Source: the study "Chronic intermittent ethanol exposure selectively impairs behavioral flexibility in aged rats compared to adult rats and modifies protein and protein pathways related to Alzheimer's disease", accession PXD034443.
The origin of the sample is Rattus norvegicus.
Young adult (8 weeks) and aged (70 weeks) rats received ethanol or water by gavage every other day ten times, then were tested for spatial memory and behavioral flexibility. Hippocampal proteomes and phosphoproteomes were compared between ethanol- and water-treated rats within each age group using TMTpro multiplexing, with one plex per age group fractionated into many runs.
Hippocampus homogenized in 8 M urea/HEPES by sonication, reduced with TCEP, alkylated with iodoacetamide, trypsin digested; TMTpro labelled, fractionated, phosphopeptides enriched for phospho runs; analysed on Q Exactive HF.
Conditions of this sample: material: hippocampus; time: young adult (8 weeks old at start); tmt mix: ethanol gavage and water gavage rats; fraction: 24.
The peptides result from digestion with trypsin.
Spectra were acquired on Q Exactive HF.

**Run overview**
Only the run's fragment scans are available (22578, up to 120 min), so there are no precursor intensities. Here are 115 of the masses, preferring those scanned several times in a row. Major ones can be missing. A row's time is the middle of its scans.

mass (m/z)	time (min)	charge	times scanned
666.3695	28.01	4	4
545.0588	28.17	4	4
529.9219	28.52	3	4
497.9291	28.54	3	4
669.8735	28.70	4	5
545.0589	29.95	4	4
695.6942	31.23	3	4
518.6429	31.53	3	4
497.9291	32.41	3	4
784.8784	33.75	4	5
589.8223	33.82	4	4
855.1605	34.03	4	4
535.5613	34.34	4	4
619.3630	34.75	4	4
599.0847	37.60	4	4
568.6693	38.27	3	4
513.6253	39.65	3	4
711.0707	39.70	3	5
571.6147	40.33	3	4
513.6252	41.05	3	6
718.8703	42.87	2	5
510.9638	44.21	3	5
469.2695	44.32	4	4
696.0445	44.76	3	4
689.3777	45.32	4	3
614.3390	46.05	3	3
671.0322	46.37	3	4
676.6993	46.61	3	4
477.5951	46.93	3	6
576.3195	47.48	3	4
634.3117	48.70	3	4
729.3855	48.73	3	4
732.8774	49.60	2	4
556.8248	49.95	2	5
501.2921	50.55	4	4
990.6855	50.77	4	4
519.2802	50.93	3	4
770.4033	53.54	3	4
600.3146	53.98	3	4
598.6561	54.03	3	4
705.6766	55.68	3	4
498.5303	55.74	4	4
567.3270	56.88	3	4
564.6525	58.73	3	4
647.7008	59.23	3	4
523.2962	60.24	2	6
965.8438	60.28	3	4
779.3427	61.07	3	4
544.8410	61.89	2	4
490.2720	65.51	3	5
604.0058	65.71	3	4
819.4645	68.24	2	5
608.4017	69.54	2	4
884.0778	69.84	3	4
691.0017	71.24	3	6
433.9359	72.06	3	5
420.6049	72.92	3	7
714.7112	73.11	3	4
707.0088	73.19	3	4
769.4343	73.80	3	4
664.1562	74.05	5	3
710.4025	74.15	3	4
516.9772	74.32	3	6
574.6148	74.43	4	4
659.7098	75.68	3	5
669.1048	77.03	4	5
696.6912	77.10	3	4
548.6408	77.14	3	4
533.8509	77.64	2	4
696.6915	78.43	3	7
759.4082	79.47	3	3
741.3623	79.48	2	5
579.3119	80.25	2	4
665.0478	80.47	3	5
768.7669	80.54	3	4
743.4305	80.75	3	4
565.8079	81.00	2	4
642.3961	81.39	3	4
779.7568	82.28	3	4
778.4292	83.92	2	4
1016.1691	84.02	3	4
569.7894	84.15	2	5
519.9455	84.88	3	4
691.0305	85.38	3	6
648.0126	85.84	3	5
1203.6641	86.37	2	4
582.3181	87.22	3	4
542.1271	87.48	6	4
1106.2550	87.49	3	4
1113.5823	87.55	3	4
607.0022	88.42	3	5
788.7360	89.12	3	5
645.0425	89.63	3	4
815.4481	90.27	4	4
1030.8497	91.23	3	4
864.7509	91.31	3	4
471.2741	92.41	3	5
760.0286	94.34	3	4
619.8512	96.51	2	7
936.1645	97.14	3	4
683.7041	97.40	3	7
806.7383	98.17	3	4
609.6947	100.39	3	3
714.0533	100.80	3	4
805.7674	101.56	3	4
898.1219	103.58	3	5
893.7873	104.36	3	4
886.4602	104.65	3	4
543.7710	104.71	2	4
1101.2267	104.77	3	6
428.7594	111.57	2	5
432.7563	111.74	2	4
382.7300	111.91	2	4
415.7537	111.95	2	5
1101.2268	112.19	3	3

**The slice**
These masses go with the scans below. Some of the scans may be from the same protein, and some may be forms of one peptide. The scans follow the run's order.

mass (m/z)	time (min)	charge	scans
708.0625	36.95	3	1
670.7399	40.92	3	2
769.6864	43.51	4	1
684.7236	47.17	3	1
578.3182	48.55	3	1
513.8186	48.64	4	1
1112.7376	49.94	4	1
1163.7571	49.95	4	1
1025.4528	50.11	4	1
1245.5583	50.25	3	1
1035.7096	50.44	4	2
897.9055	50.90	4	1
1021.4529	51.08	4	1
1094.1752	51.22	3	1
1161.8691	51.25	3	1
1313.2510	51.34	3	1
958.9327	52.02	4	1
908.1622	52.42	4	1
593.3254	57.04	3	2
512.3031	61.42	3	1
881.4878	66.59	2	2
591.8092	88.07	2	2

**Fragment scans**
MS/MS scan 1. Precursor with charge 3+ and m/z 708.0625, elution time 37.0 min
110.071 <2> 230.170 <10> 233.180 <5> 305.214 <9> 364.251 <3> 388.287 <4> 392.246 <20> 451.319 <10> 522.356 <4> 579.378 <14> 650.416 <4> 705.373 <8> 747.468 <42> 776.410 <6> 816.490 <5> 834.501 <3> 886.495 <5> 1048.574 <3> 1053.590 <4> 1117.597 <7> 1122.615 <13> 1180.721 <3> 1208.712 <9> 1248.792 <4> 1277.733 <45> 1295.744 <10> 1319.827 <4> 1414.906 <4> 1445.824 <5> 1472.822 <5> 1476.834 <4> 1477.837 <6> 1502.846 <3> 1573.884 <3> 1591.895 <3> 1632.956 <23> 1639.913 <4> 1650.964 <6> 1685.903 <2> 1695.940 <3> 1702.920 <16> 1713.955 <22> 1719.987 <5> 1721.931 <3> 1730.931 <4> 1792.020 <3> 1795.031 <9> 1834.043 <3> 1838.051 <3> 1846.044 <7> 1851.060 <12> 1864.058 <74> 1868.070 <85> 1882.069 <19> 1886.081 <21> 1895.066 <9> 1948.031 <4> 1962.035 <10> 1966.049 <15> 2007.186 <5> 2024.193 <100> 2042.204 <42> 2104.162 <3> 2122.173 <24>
Assignments: 451.319 = y1+ +K[TMTpro]; 522.356 = y2+ +A; 579.378 = y3+ +G; 650.416 = y4+ +A; 747.468 = y5+ +P; 1730.931 = y11+; 392.246 = b1+ +[TMTpro]-S; 705.373 = b4+ +PSE; 776.410 = b5+ +A; 1208.712 = b6+ +K[TMTpro]; 816.490 = y6-H3PO4+; 1248.792 = y7-H3PO4+; 1319.827 = y8-H3PO4+; 1632.956 = y11-H3PO4+; 1277.733 = b7-H3PO4+; 1445.824 = b9-H3PO4+; 1502.846 = b10-H3PO4+; 1573.884 = b11-H3PO4+; 364.251 = a1+; 1180.721 = a6+; 2122.173 = prec+; 305.214 = tag ion
Best match: [TMTpro]-SPSEAK[TMTpro]S[Phospho]PAGAK[TMTpro] - confident, 99%
Protein: Neurofilament heavy polypeptide (Nefh, P16884)

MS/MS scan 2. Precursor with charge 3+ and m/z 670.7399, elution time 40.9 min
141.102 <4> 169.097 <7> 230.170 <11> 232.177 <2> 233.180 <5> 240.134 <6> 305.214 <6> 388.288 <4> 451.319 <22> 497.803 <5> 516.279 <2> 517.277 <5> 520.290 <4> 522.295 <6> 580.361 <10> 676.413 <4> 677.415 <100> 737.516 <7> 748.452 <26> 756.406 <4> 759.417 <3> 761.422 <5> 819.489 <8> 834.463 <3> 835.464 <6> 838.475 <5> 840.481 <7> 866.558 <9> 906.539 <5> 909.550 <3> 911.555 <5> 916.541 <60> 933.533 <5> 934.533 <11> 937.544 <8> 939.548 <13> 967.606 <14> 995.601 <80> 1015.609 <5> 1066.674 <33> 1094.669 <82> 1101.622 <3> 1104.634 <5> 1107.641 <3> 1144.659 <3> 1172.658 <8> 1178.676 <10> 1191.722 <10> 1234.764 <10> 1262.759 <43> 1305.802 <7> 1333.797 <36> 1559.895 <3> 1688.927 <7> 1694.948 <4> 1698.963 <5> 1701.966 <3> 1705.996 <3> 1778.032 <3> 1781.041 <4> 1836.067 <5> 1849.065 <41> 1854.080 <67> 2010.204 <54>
Assignments: 451.319 = y1+ +K[TMTpro]; 580.361 = y2+ +E; 677.415 = y3+ +P; 748.452 = y4+ +A; 819.489 = y5+ +A; 916.541 = y6+ +P; 1015.609 = y7+ +V; 1144.659 = y8+ +E; 737.516 = b1+ +[TMTpro]-K[TMTpro]; 866.558 = b2+ +E; 995.601 = b3+ +E; 1094.669 = b4+ +V; 1191.722 = b5+ +P; 1262.759 = b6+ +A; 1333.797 = b7+ +A; 1559.895 = b9+ +PE; 967.606 = a3+; 1066.674 = a4+; 1234.764 = a6+; 1305.802 = a7+; 2010.204 = prec+; 141.102 = int PA-CO; 169.097 = int PA; 240.134 = int PAA; 305.214 = tag ion
Best match: [TMTpro]-K[TMTpro]EEVPAAPEK[TMTpro] - confident, 99%
Protein: Neurofilament heavy polypeptide (Nefh, P16884)

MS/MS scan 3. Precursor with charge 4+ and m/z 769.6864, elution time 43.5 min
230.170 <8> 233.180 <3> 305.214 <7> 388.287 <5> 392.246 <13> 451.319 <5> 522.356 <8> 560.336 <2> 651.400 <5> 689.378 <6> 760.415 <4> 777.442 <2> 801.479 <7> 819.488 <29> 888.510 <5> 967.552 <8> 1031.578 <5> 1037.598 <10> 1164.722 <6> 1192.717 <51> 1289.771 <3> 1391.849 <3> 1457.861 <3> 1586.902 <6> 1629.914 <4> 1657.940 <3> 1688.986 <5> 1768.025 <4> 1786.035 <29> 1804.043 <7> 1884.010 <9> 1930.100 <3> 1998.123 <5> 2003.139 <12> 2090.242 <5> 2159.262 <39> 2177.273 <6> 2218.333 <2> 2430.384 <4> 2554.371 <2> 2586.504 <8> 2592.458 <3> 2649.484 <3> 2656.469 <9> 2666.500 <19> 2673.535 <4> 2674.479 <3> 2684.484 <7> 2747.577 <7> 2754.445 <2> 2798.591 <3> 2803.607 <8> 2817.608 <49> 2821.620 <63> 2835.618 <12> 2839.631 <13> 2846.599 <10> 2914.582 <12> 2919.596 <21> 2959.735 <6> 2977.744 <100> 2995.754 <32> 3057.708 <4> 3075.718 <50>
Assignments: 451.319 = y1+ +K[TMTpro]; 522.356 = y2+ +A; 651.400 = y3+ +E; 819.488 = y5+ +PA; 1884.010 = y12+; 2684.484 = y17+; 392.246 = b1+ +[TMTpro]-S; 560.336 = b3+ +PA; 689.378 = b4+ +E; 760.415 = b5+ +A; 1192.717 = b6+ +K[TMTpro]; 1289.771 = b7+ +P; 1457.861 = b9+ +PA; 1586.902 = b10+ +E; 1657.940 = b11+ +A; 2090.242 = b12+ +K[TMTpro]; 2554.371 = b16+; 801.479 = y5-H2O+; 888.510 = y6-H3PO4+; 1391.849 = y8-H3PO4+; 1688.986 = y11-H3PO4+; 1786.035 = y12-H3PO4+; 2218.333 = y13-H3PO4+; 2586.504 = y17-H3PO4+; 2159.262 = b13-H3PO4+; 1164.722 = a6+; 3075.718 = prec+; 305.214 = tag ion
Best match: [TMTpro]-SPAEAK[TMTpro]PPAEAK[TMTpro]S[Phospho]PAEAK[TMTpro] - confident, 99%
Protein: Neurofilament heavy polypeptide (Nefh, P16884)

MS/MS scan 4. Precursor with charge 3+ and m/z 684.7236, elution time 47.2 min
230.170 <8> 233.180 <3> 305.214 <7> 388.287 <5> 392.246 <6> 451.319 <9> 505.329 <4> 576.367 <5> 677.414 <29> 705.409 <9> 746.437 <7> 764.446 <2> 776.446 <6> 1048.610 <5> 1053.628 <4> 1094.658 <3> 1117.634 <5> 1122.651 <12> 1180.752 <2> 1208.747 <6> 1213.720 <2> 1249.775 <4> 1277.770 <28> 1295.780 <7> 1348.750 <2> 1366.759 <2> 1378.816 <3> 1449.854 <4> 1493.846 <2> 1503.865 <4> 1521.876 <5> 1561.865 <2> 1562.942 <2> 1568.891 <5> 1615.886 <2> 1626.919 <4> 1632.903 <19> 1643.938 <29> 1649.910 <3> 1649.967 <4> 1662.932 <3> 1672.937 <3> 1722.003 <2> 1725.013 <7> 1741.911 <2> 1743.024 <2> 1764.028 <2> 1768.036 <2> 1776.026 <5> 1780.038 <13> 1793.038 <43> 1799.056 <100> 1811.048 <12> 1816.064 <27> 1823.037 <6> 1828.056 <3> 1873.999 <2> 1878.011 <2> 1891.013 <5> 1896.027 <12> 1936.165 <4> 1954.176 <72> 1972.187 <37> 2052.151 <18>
Assignments: 451.319 = y1+ +K[TMTpro]; 677.414 = y3+ +PE; 392.246 = b1+ +[TMTpro]-S; 505.329 = b2+ +L; 576.367 = b3+ +A; 705.409 = b4+ +E; 776.446 = b5+ +A; 1208.747 = b6+ +K[TMTpro]; 746.437 = y4-H3PO4+; 1249.775 = y6-H3PO4+; 1378.816 = y7-H3PO4+; 1449.854 = y8-H3PO4+; 1562.942 = y9-H3PO4+; 1277.770 = b7-H3PO4+; 1503.865 = b9-H3PO4+; 1180.752 = a6+; 2052.151 = prec+; 305.214 = tag ion
Best match: [TMTpro]-SLAEAK[TMTpro]S[Phospho]PEK[TMTpro] - confident, 98%
Protein: Neurofilament heavy polypeptide (Nefh, P16884)

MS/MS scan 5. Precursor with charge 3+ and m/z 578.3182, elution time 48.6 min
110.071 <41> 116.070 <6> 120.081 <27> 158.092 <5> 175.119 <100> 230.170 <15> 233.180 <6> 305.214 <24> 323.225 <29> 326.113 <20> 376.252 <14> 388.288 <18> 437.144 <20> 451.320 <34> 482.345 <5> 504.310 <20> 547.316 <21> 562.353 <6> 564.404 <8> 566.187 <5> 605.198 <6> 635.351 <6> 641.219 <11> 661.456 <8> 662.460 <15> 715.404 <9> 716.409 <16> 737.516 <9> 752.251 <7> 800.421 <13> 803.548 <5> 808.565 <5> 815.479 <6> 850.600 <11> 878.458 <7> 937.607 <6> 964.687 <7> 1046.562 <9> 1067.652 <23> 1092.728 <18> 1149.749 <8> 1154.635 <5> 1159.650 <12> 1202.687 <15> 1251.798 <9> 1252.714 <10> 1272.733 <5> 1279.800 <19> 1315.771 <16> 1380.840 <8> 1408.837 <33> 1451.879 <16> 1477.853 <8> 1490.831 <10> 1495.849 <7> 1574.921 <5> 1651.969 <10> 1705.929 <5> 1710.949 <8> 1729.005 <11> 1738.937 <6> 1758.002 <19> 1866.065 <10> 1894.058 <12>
Assignments: 175.119 = y1+ +R; 326.113 = y2+ +C[Trioxidation]; 641.219 = y5+ +GEE; 737.516 = b1+ +[TMTpro]-K[TMTpro]; 850.600 = b2+ +L; 482.345 = b3++ +L; 1092.728 = b4+ +E; 1149.749 = b5+ +G; 158.092 = y1-NH3+; 437.144 = y3-H2O+; 566.187 = y4-H2O+; 752.251 = y6-H2O+; 305.214 = tag ion
Best match: [TMTpro]-K[TMTpro]LLEGEEC[Trioxidation]R - probable, 90%
Protein: Neurofilament heavy polypeptide (Nefh, P16884) (or a close relative)

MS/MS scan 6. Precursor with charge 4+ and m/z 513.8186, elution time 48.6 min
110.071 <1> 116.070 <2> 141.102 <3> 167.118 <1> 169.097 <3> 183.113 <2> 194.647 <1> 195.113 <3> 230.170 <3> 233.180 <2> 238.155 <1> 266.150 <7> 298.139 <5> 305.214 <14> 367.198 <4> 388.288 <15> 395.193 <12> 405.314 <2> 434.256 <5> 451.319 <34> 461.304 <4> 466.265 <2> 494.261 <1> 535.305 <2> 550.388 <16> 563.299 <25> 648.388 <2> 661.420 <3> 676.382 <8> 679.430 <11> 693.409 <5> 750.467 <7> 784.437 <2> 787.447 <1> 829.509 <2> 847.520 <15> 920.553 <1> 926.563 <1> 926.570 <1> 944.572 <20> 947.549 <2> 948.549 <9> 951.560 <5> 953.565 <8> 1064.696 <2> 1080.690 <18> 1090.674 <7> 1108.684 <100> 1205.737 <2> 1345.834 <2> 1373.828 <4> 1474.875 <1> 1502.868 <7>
Assignments: 451.319 = y1+ +K[TMTpro]; 550.388 = y2+ +V; 679.430 = y3+ +E; 750.467 = y4+ +A; 847.520 = y5+ +P; 944.572 = y6+ +P; 434.256 = b1+ +[TMTpro]-E; 563.299 = b2+ +E; 676.382 = b3+ +I; 1108.684 = b4+ +K[TMTpro]; 1205.737 = b5+ +P; 1373.828 = b7+ +PA; 1502.868 = b8+ +E; 661.420 = y3-H2O+; 829.509 = y5-H2O+; 926.563 = y6-H2O+; 1090.674 = b4-H2O+; 535.305 = a2+; 648.388 = a3+; 1080.690 = a4+; 1345.834 = a7+; 1474.875 = a8+; 141.102 = int PA-CO; 167.118 = int PP-CO; 169.097 = int PA; 195.113 = int PP; 266.150 = int PPA; 298.139 = int PAE; 395.193 = int PPAE; 494.261 = int PPAEV; 305.214 = tag ion
Best match: [TMTpro]-EEIK[TMTpro]PPAEVK[TMTpro] - confident, 99%
Protein: Neurofilament heavy polypeptide (Nefh, P16884)

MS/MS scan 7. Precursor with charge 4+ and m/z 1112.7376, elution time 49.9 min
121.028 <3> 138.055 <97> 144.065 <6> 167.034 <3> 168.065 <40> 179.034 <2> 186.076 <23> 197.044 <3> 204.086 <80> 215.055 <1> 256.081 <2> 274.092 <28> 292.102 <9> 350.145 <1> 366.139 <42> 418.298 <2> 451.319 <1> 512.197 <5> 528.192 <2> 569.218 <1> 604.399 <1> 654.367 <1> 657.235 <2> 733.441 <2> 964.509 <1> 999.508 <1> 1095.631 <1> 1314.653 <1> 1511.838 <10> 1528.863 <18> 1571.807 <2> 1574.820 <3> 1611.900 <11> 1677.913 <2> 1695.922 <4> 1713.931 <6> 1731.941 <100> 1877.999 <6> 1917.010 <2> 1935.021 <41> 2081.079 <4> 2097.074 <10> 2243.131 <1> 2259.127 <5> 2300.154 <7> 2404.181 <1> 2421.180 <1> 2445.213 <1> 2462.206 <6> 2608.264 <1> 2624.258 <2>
Assignments: 451.319 = y1+ +K[TMTpro]; 418.298 = b1+ +[TMTpro]-L; 604.399 = b3+ +SV; 733.441 = b4+ +E; 964.509 = b6+ +C[Carbamidomethyl]A; 138.055 = oxonium HexNAc fragment; 144.065 = oxonium HexNAc fragment; 168.065 = oxonium HexNAc-2H2O; 186.076 = oxonium HexNAc-H2O; 204.086 = oxonium HexNAc; 274.092 = oxonium NeuAc-H2O; 292.102 = oxonium NeuAc; 366.139 = oxonium HexHexNAc; 512.197 = oxonium HexHexNAcFuc; 528.192 = oxonium Hex2HexNAc; 657.235 = oxonium HexHexNAcNeuAc; 1528.863 = Y0+; 1731.941 = Y1+; 1877.999 = Y1+Fuc+; 1935.021 = Y2+; 2081.079 = Y2+Fuc+; 2097.074 = Y3+; 2259.127 = Y4+; 2421.180 = Y5+
Best match: [TMTpro]-LSVEC[Carbamidomethyl]AN[Glycan:HexNAc6Hex6Fuc1NeuAc2]K[TMTpro] - probable, 90%
Protein: Synaptophysin (Syp, P07825)

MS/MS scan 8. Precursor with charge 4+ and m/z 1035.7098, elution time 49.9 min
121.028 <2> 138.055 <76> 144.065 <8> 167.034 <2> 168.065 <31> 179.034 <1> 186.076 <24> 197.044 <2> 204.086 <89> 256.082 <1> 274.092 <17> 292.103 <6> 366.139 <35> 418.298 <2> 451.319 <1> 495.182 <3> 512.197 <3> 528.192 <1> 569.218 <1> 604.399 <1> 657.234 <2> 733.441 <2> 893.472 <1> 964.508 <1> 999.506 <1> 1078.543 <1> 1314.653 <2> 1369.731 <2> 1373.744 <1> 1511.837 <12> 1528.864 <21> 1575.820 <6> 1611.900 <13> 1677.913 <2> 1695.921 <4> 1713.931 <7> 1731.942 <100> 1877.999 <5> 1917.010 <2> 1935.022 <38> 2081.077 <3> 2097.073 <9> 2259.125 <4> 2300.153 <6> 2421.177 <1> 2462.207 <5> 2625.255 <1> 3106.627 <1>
Assignments: 451.319 = y1+ +K[TMTpro]; 418.298 = b1+ +[TMTpro]-L; 604.399 = b3+ +SV; 733.441 = b4+ +E; 893.472 = b5+ +C[Carbamidomethyl]; 964.508 = b6+ +A; 1078.543 = b7+ +N; 138.055 = oxonium HexNAc fragment; 144.065 = oxonium HexNAc fragment; 168.065 = oxonium HexNAc-2H2O; 186.076 = oxonium HexNAc-H2O; 204.086 = oxonium HexNAc; 274.092 = oxonium NeuAc-H2O; 292.103 = oxonium NeuAc; 366.139 = oxonium HexHexNAc; 528.192 = oxonium Hex2HexNAc; 657.234 = oxonium HexHexNAcNeuAc; 1528.864 = Y0+; 1731.942 = Y1+; 1935.022 = Y2+; 2097.073 = Y3+; 2259.125 = Y4+; 2421.177 = Y5+
Best match: [TMTpro]-LSVEC[Carbamidomethyl]ANK[TMTpro] with an N-glycan of about 2611 Da, composition not settled - probable, 90%
Protein: Synaptophysin (Syp, P07825)

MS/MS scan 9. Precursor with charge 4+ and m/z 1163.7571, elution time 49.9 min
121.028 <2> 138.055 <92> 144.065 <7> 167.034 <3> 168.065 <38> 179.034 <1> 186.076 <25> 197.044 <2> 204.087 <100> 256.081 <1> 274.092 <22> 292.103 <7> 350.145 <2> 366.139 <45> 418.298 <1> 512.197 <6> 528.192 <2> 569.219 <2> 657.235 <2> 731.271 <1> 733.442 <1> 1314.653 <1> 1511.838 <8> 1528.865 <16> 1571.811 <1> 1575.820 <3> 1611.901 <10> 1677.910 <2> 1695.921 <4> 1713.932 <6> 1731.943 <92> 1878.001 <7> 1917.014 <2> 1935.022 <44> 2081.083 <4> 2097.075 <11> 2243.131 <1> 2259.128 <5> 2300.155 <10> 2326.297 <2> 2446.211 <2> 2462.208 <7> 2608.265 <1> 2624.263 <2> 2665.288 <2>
Assignments: 418.298 = b1+ +[TMTpro]-L; 733.442 = b4+ +SVE; 138.055 = oxonium HexNAc fragment; 144.065 = oxonium HexNAc fragment; 168.065 = oxonium HexNAc-2H2O; 186.076 = oxonium HexNAc-H2O; 204.087 = oxonium HexNAc; 274.092 = oxonium NeuAc-H2O; 292.103 = oxonium NeuAc; 366.139 = oxonium HexHexNAc; 512.197 = oxonium HexHexNAcFuc; 528.192 = oxonium Hex2HexNAc; 657.235 = oxonium HexHexNAcNeuAc; 1528.865 = Y0+; 1731.943 = Y1+; 1878.001 = Y1+Fuc+; 1935.022 = Y2+; 2081.083 = Y2+Fuc+; 2097.075 = Y3+; 2259.128 = Y4+
Best match: [TMTpro]-LSVEC[Carbamidomethyl]AN[Glycan:HexNAc7Hex6Fuc1NeuAc2]K[TMTpro] as its M+1 isotope - probable, 90%
Protein: Synaptophysin (Syp, P07825)

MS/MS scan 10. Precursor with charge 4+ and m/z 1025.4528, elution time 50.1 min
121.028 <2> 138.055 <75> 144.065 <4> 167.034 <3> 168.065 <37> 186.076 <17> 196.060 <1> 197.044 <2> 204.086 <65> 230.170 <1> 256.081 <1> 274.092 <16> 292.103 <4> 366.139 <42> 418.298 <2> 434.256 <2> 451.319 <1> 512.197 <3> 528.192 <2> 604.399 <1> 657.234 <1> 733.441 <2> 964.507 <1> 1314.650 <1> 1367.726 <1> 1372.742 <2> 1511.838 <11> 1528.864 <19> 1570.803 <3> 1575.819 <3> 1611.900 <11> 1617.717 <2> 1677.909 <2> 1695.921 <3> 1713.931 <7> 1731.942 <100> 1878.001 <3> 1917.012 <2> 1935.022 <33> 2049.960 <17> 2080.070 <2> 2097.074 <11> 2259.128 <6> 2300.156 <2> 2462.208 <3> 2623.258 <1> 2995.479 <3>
Assignments: 451.319 = y1+ +K[TMTpro]; 418.298 = b1+ +[TMTpro]-L; 604.399 = b3+ +SV; 733.441 = b4+ +E; 964.507 = b6+ +C[Carbamidomethyl]A; 138.055 = oxonium HexNAc fragment; 144.065 = oxonium HexNAc fragment; 168.065 = oxonium HexNAc-2H2O; 186.076 = oxonium HexNAc-H2O; 204.086 = oxonium HexNAc; 274.092 = oxonium NeuAc-H2O; 292.103 = oxonium NeuAc; 366.139 = oxonium HexHexNAc; 528.192 = oxonium Hex2HexNAc; 657.234 = oxonium HexHexNAcNeuAc; 1528.864 = Y0+; 1731.942 = Y1+; 1935.022 = Y2+; 2097.074 = Y3+; 2259.128 = Y4+
Best match: [TMTpro]-LSVEC[Carbamidomethyl]ANK[TMTpro] plus an N-glycan near 2570 Da; its composition is open - probable, 90%
Protein: Synaptophysin (Syp, P07825)

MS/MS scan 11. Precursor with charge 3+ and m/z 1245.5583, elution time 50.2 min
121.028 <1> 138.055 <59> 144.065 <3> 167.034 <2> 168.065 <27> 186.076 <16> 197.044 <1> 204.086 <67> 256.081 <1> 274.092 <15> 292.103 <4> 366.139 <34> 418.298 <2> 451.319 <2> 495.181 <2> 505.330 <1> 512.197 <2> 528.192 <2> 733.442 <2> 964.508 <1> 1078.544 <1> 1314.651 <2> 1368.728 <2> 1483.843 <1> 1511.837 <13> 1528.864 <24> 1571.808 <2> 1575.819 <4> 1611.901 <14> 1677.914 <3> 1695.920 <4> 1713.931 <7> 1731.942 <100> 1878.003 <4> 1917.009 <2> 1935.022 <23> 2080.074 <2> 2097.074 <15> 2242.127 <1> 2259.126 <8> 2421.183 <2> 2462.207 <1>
Assignments: 451.319 = y1+ +K[TMTpro]; 418.298 = b1+ +[TMTpro]-L; 505.330 = b2+ +S; 733.442 = b4+ +VE; 964.508 = b6+ +C[Carbamidomethyl]A; 1078.544 = b7+ +N; 138.055 = oxonium HexNAc fragment; 144.065 = oxonium HexNAc fragment; 168.065 = oxonium HexNAc-2H2O; 186.076 = oxonium HexNAc-H2O; 204.086 = oxonium HexNAc; 274.092 = oxonium NeuAc-H2O; 292.103 = oxonium NeuAc; 366.139 = oxonium HexHexNAc; 512.197 = oxonium HexHexNAcFuc; 528.192 = oxonium Hex2HexNAc; 1528.864 = Y0+; 1731.942 = Y1+; 1878.003 = Y1+Fuc+; 1935.022 = Y2+; 2097.074 = Y3+; 2259.126 = Y4+; 2421.183 = Y5+
Best match: [TMTpro]-LSVEC[Carbamidomethyl]ANK[TMTpro], glycosylated (about 2206 Da of glycan, composition uncertain) - probable, 90%
Protein: Synaptophysin (Syp, P07825)

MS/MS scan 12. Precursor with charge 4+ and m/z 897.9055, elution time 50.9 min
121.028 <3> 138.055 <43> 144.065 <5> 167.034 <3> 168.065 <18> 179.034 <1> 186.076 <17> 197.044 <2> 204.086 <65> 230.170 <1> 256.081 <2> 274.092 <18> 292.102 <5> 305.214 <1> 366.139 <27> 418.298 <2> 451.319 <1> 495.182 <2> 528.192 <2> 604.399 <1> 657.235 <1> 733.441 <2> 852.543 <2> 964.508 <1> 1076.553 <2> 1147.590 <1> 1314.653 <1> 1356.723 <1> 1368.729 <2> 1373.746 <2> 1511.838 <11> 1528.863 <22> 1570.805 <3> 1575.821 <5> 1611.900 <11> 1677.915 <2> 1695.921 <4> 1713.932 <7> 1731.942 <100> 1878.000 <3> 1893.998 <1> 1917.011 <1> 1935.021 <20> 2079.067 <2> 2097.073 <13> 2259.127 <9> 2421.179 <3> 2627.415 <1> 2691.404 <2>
Assignments: 451.319 = y1+ +K[TMTpro]; 418.298 = b1+ +[TMTpro]-L; 604.399 = b3+ +SV; 733.441 = b4+ +E; 964.508 = b6+ +C[Carbamidomethyl]A; 138.055 = oxonium HexNAc fragment; 144.065 = oxonium HexNAc fragment; 168.065 = oxonium HexNAc-2H2O; 186.076 = oxonium HexNAc-H2O; 204.086 = oxonium HexNAc; 274.092 = oxonium NeuAc-H2O; 292.102 = oxonium NeuAc; 366.139 = oxonium HexHexNAc; 528.192 = oxonium Hex2HexNAc; 657.235 = oxonium HexHexNAcNeuAc; 1528.863 = Y0+; 1731.942 = Y1+; 1878.000 = Y1+Fuc+; 1935.021 = Y2+; 2097.073 = Y3+; 2259.127 = Y4+; 2421.179 = Y5+; 305.214 = tag ion
Best match: [TMTpro]-LSVEC[Carbamidomethyl]AN[Glycan:HexNAc4Hex5Fuc1NeuAc1]K[TMTpro] - probable, 90%
Protein: Synaptophysin (Syp, P07825)

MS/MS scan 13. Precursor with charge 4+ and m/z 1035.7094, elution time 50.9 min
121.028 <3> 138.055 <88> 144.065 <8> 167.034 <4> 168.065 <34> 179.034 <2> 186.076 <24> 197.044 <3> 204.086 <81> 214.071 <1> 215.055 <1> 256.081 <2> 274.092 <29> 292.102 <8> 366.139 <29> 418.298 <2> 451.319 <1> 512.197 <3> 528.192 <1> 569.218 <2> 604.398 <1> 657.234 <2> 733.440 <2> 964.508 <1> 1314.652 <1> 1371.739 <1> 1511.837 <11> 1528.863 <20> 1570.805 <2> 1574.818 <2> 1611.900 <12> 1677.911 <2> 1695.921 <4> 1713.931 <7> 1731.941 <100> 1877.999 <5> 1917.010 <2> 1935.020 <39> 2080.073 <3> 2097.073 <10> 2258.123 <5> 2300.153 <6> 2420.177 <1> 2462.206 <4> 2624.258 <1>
Assignments: 451.319 = y1+ +K[TMTpro]; 418.298 = b1+ +[TMTpro]-L; 604.398 = b3+ +SV; 733.440 = b4+ +E; 964.508 = b6+ +C[Carbamidomethyl]A; 138.055 = oxonium HexNAc fragment; 144.065 = oxonium HexNAc fragment; 168.065 = oxonium HexNAc-2H2O; 186.076 = oxonium HexNAc-H2O; 204.086 = oxonium HexNAc; 274.092 = oxonium NeuAc-H2O; 292.102 = oxonium NeuAc; 366.139 = oxonium HexHexNAc; 528.192 = oxonium Hex2HexNAc; 657.234 = oxonium HexHexNAcNeuAc; 1528.863 = Y0+; 1731.941 = Y1+; 1935.020 = Y2+; 2097.073 = Y3+
Best match: [TMTpro]-LSVEC[Carbamidomethyl]ANK[TMTpro] carrying about 2611 Da of N-glycan of unsettled composition - probable, 90%
Protein: Synaptophysin (Syp, P07825)

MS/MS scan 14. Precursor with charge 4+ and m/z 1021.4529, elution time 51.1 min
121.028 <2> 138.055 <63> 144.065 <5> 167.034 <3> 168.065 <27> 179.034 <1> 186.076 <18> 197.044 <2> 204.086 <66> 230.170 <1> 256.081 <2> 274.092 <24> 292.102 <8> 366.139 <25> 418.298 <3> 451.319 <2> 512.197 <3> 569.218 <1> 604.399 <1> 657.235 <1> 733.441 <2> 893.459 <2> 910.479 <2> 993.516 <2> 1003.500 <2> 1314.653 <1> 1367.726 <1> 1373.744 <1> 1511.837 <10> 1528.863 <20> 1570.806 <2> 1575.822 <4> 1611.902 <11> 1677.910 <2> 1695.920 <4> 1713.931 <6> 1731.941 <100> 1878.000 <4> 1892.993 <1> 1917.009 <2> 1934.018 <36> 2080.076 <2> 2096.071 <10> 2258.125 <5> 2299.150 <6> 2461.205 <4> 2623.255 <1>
Assignments: 451.319 = y1+ +K[TMTpro]; 418.298 = b1+ +[TMTpro]-L; 604.399 = b3+ +SV; 733.441 = b4+ +E; 138.055 = oxonium HexNAc fragment; 144.065 = oxonium HexNAc fragment; 168.065 = oxonium HexNAc-2H2O; 186.076 = oxonium HexNAc-H2O; 204.086 = oxonium HexNAc; 274.092 = oxonium NeuAc-H2O; 292.102 = oxonium NeuAc; 366.139 = oxonium HexHexNAc; 512.197 = oxonium HexHexNAcFuc; 657.235 = oxonium HexHexNAcNeuAc; 1528.863 = Y0+; 1731.941 = Y1+; 1878.000 = Y1+Fuc+
Best match: [TMTpro]-LSVEC[Carbamidomethyl]AN[Glycan:HexNAc5Hex5Fuc1NeuAc2]K[TMTpro] - probable, 90%
Protein: Synaptophysin (Syp, P07825)

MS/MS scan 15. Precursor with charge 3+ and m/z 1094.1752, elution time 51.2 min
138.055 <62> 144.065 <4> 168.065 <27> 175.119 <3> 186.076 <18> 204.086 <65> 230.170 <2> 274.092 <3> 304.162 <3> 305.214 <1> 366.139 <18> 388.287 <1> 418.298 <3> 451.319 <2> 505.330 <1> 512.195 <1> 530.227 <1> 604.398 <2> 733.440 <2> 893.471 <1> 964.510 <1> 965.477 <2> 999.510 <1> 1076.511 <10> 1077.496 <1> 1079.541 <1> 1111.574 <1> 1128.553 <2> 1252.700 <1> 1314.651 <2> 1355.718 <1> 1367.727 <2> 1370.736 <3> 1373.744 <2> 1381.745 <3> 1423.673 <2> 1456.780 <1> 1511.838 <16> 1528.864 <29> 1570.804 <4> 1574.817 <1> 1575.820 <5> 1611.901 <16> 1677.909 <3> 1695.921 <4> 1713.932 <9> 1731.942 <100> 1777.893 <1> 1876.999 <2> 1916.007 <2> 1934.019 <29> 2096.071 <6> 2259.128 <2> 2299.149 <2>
Assignments: 451.319 = y1+ +K[TMTpro]; 1111.574 = y7+; 418.298 = b1+ +[TMTpro]-L; 505.330 = b2+ +S; 604.398 = b3+ +V; 733.440 = b4+ +E; 893.471 = b5+ +C[Carbamidomethyl]; 964.510 = b6+ +A; 138.055 = oxonium HexNAc fragment; 144.065 = oxonium HexNAc fragment; 168.065 = oxonium HexNAc-2H2O; 186.076 = oxonium HexNAc-H2O; 204.086 = oxonium HexNAc; 274.092 = oxonium NeuAc-H2O; 366.139 = oxonium HexHexNAc; 1528.864 = Y0+; 1731.942 = Y1+; 2259.128 = Y4+; 305.214 = tag ion
Best match: [TMTpro]-LSVEC[Carbamidomethyl]ANK[TMTpro] carrying about 1752 Da of N-glycan of unsettled composition - probable, 90%
Protein: Synaptophysin (Syp, P07825)

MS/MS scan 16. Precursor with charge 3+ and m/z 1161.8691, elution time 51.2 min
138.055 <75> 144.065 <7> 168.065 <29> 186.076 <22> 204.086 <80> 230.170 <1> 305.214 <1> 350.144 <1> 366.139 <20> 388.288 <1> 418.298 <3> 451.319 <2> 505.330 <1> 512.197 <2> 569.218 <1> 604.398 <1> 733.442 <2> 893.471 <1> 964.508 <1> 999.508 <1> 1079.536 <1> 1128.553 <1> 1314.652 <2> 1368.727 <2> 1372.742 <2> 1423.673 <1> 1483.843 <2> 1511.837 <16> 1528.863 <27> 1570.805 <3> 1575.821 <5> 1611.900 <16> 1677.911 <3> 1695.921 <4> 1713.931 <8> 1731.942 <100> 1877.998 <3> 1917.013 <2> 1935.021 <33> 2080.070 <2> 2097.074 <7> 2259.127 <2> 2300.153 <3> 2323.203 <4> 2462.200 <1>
Assignments: 451.319 = y1+ +K[TMTpro]; 418.298 = b1+ +[TMTpro]-L; 505.330 = b2+ +S; 604.398 = b3+ +V; 733.442 = b4+ +E; 893.471 = b5+ +C[Carbamidomethyl]; 964.508 = b6+ +A; 138.055 = oxonium HexNAc fragment; 144.065 = oxonium HexNAc fragment; 168.065 = oxonium HexNAc-2H2O; 186.076 = oxonium HexNAc-H2O; 204.086 = oxonium HexNAc; 366.139 = oxonium HexHexNAc; 1528.863 = Y0+; 1731.942 = Y1+; 1935.021 = Y2+; 2097.074 = Y3+; 2259.127 = Y4+; 305.214 = tag ion
Best match: [TMTpro]-LSVEC[Carbamidomethyl]ANK[TMTpro] plus an N-glycan near 1955 Da; its composition is open - probable, 90%
Protein: Synaptophysin (Syp, P07825)

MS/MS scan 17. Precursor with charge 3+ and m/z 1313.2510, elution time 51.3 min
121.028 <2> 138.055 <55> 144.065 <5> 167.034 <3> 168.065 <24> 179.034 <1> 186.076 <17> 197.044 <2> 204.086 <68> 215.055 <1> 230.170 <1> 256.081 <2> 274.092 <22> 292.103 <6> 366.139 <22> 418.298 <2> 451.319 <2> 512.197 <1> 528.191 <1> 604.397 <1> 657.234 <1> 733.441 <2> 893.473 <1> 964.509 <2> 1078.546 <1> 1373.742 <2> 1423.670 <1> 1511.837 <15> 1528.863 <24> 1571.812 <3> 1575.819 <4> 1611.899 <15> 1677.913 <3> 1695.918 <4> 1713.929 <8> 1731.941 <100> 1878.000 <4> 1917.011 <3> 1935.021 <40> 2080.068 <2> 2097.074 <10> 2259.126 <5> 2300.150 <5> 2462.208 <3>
Assignments: 451.319 = y1+ +K[TMTpro]; 418.298 = b1+ +[TMTpro]-L; 604.397 = b3+ +SV; 733.441 = b4+ +E; 893.473 = b5+ +C[Carbamidomethyl]; 964.509 = b6+ +A; 1078.546 = b7+ +N; 138.055 = oxonium HexNAc fragment; 144.065 = oxonium HexNAc fragment; 168.065 = oxonium HexNAc-2H2O; 186.076 = oxonium HexNAc-H2O; 204.086 = oxonium HexNAc; 274.092 = oxonium NeuAc-H2O; 292.103 = oxonium NeuAc; 366.139 = oxonium HexHexNAc; 512.197 = oxonium HexHexNAcFuc; 528.191 = oxonium Hex2HexNAc; 657.234 = oxonium HexHexNAcNeuAc; 1528.863 = Y0+; 1731.941 = Y1+; 1878.000 = Y1+Fuc+; 1935.021 = Y2+; 2097.074 = Y3+; 2259.126 = Y4+
Best match: [TMTpro]-LSVEC[Carbamidomethyl]ANK[TMTpro] carrying about 2409 Da of N-glycan of unsettled composition - probable, 90%
Protein: Synaptophysin (Syp, P07825)

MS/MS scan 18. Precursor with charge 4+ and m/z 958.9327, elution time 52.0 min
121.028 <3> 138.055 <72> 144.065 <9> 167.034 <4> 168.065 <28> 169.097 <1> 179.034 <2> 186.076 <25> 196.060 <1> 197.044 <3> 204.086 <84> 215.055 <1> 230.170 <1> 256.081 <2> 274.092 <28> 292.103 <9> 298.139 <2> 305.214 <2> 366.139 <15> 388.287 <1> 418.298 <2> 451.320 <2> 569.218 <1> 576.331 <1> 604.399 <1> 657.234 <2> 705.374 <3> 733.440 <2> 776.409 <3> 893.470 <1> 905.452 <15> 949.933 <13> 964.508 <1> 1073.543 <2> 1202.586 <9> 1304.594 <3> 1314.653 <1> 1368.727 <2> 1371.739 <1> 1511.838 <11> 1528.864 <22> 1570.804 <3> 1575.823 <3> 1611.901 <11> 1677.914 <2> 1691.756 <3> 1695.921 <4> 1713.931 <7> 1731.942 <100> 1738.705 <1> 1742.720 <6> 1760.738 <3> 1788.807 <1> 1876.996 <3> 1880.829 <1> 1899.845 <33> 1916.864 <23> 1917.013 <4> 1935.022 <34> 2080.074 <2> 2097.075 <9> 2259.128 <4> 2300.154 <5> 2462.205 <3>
Assignments: 451.320 = y1+ +K[TMTpro]; 418.298 = b1+ +[TMTpro]-L; 604.399 = b3+ +SV; 733.440 = b4+ +E; 893.470 = b5+ +C[Carbamidomethyl]; 964.508 = b6+ +A; 138.055 = oxonium HexNAc fragment; 144.065 = oxonium HexNAc fragment; 168.065 = oxonium HexNAc-2H2O; 186.076 = oxonium HexNAc-H2O; 204.086 = oxonium HexNAc; 274.092 = oxonium NeuAc-H2O; 292.103 = oxonium NeuAc; 366.139 = oxonium HexHexNAc; 657.234 = oxonium HexHexNAcNeuAc; 1528.864 = Y0+; 1731.942 = Y1+; 1935.022 = Y2+; 2097.075 = Y3+; 2259.128 = Y4+; 1916.864 = prec++; 305.214 = tag ion
Best match: [TMTpro]-LSVEC[Carbamidomethyl]ANK[TMTpro], glycosylated (about 2304 Da of glycan, composition uncertain) - probable, 90%
Protein: Synaptophysin (Syp, P07825)

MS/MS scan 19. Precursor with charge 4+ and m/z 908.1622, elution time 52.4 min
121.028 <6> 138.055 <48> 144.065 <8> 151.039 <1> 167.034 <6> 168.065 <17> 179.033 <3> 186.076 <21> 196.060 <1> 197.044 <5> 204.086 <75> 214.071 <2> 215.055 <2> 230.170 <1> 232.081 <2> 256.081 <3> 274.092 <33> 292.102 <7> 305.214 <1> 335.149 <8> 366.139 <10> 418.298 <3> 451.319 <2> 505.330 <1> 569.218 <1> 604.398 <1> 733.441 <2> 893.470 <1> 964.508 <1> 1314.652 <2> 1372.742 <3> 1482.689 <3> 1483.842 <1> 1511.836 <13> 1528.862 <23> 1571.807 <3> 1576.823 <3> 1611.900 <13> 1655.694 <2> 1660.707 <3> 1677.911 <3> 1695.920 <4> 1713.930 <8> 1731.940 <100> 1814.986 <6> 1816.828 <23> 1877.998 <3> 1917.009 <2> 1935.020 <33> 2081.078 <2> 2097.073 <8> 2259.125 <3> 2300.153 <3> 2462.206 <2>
Assignments: 451.319 = y1+ +K[TMTpro]; 418.298 = b1+ +[TMTpro]-L; 505.330 = b2+ +S; 604.398 = b3+ +V; 733.441 = b4+ +E; 893.470 = b5+ +C[Carbamidomethyl]; 964.508 = b6+ +A; 138.055 = oxonium HexNAc fragment; 144.065 = oxonium HexNAc fragment; 168.065 = oxonium HexNAc-2H2O; 186.076 = oxonium HexNAc-H2O; 204.086 = oxonium HexNAc; 274.092 = oxonium NeuAc-H2O; 292.102 = oxonium NeuAc; 366.139 = oxonium HexHexNAc; 1528.862 = Y0+; 1731.940 = Y1+; 1877.998 = Y1+Fuc+; 1935.020 = Y2+; 2081.078 = Y2+Fuc+; 2097.073 = Y3+; 2259.125 = Y4+; 305.214 = tag ion
Best match: [TMTpro]-LSVEC[Carbamidomethyl]AN[Glycan:HexNAc5Hex4Fuc1NeuAc1]K[TMTpro] - probable, 90%
Protein: Synaptophysin (Syp, P07825)

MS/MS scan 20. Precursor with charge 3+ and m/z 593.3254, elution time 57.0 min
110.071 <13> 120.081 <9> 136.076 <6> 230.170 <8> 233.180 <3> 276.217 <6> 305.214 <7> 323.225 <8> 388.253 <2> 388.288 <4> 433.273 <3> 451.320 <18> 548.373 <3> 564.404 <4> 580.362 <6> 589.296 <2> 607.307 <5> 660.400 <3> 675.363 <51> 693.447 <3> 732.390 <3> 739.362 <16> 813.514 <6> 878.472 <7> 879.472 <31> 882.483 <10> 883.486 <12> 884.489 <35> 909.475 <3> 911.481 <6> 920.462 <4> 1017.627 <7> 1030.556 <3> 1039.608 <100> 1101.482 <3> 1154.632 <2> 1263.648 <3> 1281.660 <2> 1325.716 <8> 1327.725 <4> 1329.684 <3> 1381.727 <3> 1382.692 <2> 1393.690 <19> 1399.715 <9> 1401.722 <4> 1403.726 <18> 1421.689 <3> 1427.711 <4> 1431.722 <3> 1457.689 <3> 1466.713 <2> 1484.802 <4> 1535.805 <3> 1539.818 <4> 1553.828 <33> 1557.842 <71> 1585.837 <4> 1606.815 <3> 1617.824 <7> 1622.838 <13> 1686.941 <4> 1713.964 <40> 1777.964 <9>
Assignments: 451.320 = y1+ +K[TMTpro]; 564.404 = y2+ +I; 1039.608 = y6+; 1154.632 = y7+ +D; 739.362 = b4+; 1101.482 = b7+ +PE[Cation:Na]N; 675.363 = b4-CH4SO+; 1263.648 = b9-CH4SO+; 1777.964 = prec+; 589.296 = int PE[Cation:Na]NII; 305.214 = tag ion
Best match: [TMTpro]-M[Oxidation]ATDPENIIK[TMTpro] + a sodium ion in place of a proton (+21.982 Da) (site open) - probable, 90%
Protein: Synaptophysin (Syp, P07825)

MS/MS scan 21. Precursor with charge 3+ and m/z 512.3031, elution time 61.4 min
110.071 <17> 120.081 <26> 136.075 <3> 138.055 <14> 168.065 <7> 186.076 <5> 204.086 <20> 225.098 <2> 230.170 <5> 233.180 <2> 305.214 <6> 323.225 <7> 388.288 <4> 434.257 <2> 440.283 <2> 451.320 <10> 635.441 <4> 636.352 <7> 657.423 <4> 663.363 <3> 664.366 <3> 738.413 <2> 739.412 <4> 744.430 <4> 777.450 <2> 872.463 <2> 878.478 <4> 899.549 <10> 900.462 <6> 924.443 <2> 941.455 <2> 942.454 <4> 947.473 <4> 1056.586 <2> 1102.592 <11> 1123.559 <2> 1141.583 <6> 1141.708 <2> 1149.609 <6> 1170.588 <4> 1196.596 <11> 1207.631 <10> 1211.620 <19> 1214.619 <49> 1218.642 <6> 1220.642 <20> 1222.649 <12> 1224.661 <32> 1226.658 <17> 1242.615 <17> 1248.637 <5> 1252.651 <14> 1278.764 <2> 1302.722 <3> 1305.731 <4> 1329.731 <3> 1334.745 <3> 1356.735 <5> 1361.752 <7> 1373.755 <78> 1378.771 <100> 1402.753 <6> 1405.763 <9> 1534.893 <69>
Assignments: -
Best match: unassigned

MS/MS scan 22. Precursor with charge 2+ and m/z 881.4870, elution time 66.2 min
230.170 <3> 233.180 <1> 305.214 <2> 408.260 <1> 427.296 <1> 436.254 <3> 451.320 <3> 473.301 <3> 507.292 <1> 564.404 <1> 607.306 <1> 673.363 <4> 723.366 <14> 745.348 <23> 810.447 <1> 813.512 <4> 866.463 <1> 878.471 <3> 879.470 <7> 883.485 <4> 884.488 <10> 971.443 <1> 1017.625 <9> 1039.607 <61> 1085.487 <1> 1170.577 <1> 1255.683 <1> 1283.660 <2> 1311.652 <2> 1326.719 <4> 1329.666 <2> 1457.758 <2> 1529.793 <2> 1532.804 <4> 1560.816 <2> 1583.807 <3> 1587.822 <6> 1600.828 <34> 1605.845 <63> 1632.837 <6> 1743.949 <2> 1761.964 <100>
Compared with scan 20, the neutral mass is about 15.99 Da lighter. The peaks in common include scan 20's y1+, y2+ and y6+. Shifted by that mass: that scan's b4+ to 723.366, b7+ to 1085.487.
Assignments: 451.320 = y1+ +K[TMTpro]; 564.404 = y2+ +I; 1039.607 = y6+; 1255.683 = y8+ +TD; 1326.719 = y9+ +A; 436.254 = b1+ +[TMTpro]-M; 507.292 = b2+ +A; 723.366 = b4+ +TD; 971.443 = b6+ +PE[Cation:Na]; 1085.487 = b7+ +N; 1311.652 = b9+ +II; 408.260 = a1+; 1283.660 = a9+; 1761.964 = prec+; 305.214 = tag ion
Best match: [TMTpro]-MATDPENIIK[TMTpro] + a sodium ion in place of a proton (+21.982 Da) (site open) - probable, 90%
Protein: Synaptophysin (Syp, P07825)

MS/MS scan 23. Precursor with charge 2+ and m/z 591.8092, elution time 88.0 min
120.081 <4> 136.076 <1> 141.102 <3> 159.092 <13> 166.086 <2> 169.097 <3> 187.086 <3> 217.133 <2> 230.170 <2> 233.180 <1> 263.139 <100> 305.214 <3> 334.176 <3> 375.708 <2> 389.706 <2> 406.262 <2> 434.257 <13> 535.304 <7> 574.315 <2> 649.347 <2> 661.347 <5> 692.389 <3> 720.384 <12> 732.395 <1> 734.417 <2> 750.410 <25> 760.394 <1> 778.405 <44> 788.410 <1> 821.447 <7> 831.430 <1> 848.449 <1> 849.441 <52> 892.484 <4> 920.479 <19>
Assignments: 166.086 = y1+ +F; 263.139 = y2+ +P; 334.176 = y3+ +A; 434.257 = b1+ +[TMTpro]-E; 535.304 = b2+ +T; 778.405 = b4+ +GW; 849.441 = b5+ +A; 920.479 = b6+ +A; 574.315 = b3-H2O+; 760.394 = b4-H2O+; 831.430 = b5-H2O+; 406.262 = a1+; 750.410 = a4+; 821.447 = a5+; 892.484 = a6+; 141.102 = int AP-CO; 169.097 = int AP; 120.081 = immonium F; 159.092 = immonium W; 305.214 = tag ion
Best match: [TMTpro]-ETGWAAPF - confident, 99%
Protein: Synaptophysin (Syp, P07825)

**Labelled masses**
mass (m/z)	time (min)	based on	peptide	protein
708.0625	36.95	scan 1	[TMTpro]-SPSEAK[TMTpro]S[Phospho]PAGAK[TMTpro]	Nefh
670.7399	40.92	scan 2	[TMTpro]-K[TMTpro]EEVPAAPEK[TMTpro]	Nefh
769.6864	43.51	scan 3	[TMTpro]-SPAEAK[TMTpro]PPAEAK[TMTpro]S[Phospho]PAEAK[TMTpro]	Nefh
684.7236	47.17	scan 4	[TMTpro]-SLAEAK[TMTpro]S[Phospho]PEK[TMTpro]	Nefh
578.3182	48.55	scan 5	[TMTpro]-K[TMTpro]LLEGEEC[Trioxidation]R	Nefh (or a close relative)
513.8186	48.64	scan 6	[TMTpro]-EEIK[TMTpro]PPAEVK[TMTpro]	Nefh
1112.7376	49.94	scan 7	[TMTpro]-LSVEC[Carbamidomethyl]AN[Glycan:HexNAc6Hex6Fuc1NeuAc2]K[TMTpro]	Syp
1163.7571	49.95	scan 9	[TMTpro]-LSVEC[Carbamidomethyl]AN[Glycan:HexNAc7Hex6Fuc1NeuAc2]K[TMTpro] as its M+1 isotope	Syp
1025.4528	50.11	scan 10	[TMTpro]-LSVEC[Carbamidomethyl]ANK[TMTpro], glycosylated (about 2570 Da of glycan, composition uncertain)	Syp
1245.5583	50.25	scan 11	[TMTpro]-LSVEC[Carbamidomethyl]ANK[TMTpro] plus an N-glycan near 2206 Da; its composition is open	Syp
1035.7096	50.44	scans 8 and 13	[TMTpro]-LSVEC[Carbamidomethyl]ANK[TMTpro] carrying about 2611 Da of N-glycan of unsettled composition	Syp
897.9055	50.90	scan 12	[TMTpro]-LSVEC[Carbamidomethyl]AN[Glycan:HexNAc4Hex5Fuc1NeuAc1]K[TMTpro]	Syp
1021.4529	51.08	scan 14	[TMTpro]-LSVEC[Carbamidomethyl]AN[Glycan:HexNAc5Hex5Fuc1NeuAc2]K[TMTpro]	Syp
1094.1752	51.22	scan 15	[TMTpro]-LSVEC[Carbamidomethyl]ANK[TMTpro] with an N-glycan of about 1752 Da, composition not settled	Syp
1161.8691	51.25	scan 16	[TMTpro]-LSVEC[Carbamidomethyl]ANK[TMTpro] plus an N-glycan near 1955 Da; its composition is open	Syp
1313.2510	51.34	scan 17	[TMTpro]-LSVEC[Carbamidomethyl]ANK[TMTpro], glycosylated (about 2409 Da of glycan, composition uncertain)	Syp
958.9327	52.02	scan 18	[TMTpro]-LSVEC[Carbamidomethyl]ANK[TMTpro] plus an N-glycan near 2304 Da; its composition is open	Syp
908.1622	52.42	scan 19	[TMTpro]-LSVEC[Carbamidomethyl]AN[Glycan:HexNAc5Hex4Fuc1NeuAc1]K[TMTpro]	Syp
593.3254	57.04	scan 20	[TMTpro]-M[Oxidation]ATDPENIIK[TMTpro] with a sodium ion in place of a proton (+21.982 Da) (unlocalised)	Syp
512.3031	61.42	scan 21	not assigned	-
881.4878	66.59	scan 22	[TMTpro]-MATDPENIIK[TMTpro] with a sodium ion in place of a proton (+21.982 Da); the site is not settled	Syp
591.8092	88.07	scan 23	[TMTpro]-ETGWAAPF	Syp

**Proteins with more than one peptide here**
- Scans 1, 2, 3, 4, 5 and 6: 6 peptides of Neurofilament heavy polypeptide (Nefh, P16884). These scans cover residues 400-408, 690-701, 720-737, 776-785, 792-801 and 993-1002 of its 1072 residues. 1 of the peptides could also come from a close relative.
- Scans 7, 8, 9, 10, 11, 12, 13, 14, 15, 16, 17, 18, 19, 20, 22 and 23: 3 peptides of Synaptophysin (Syp, P07825). These scans cover residues 47-54, 164-173 and 220-227 of its 307 residues.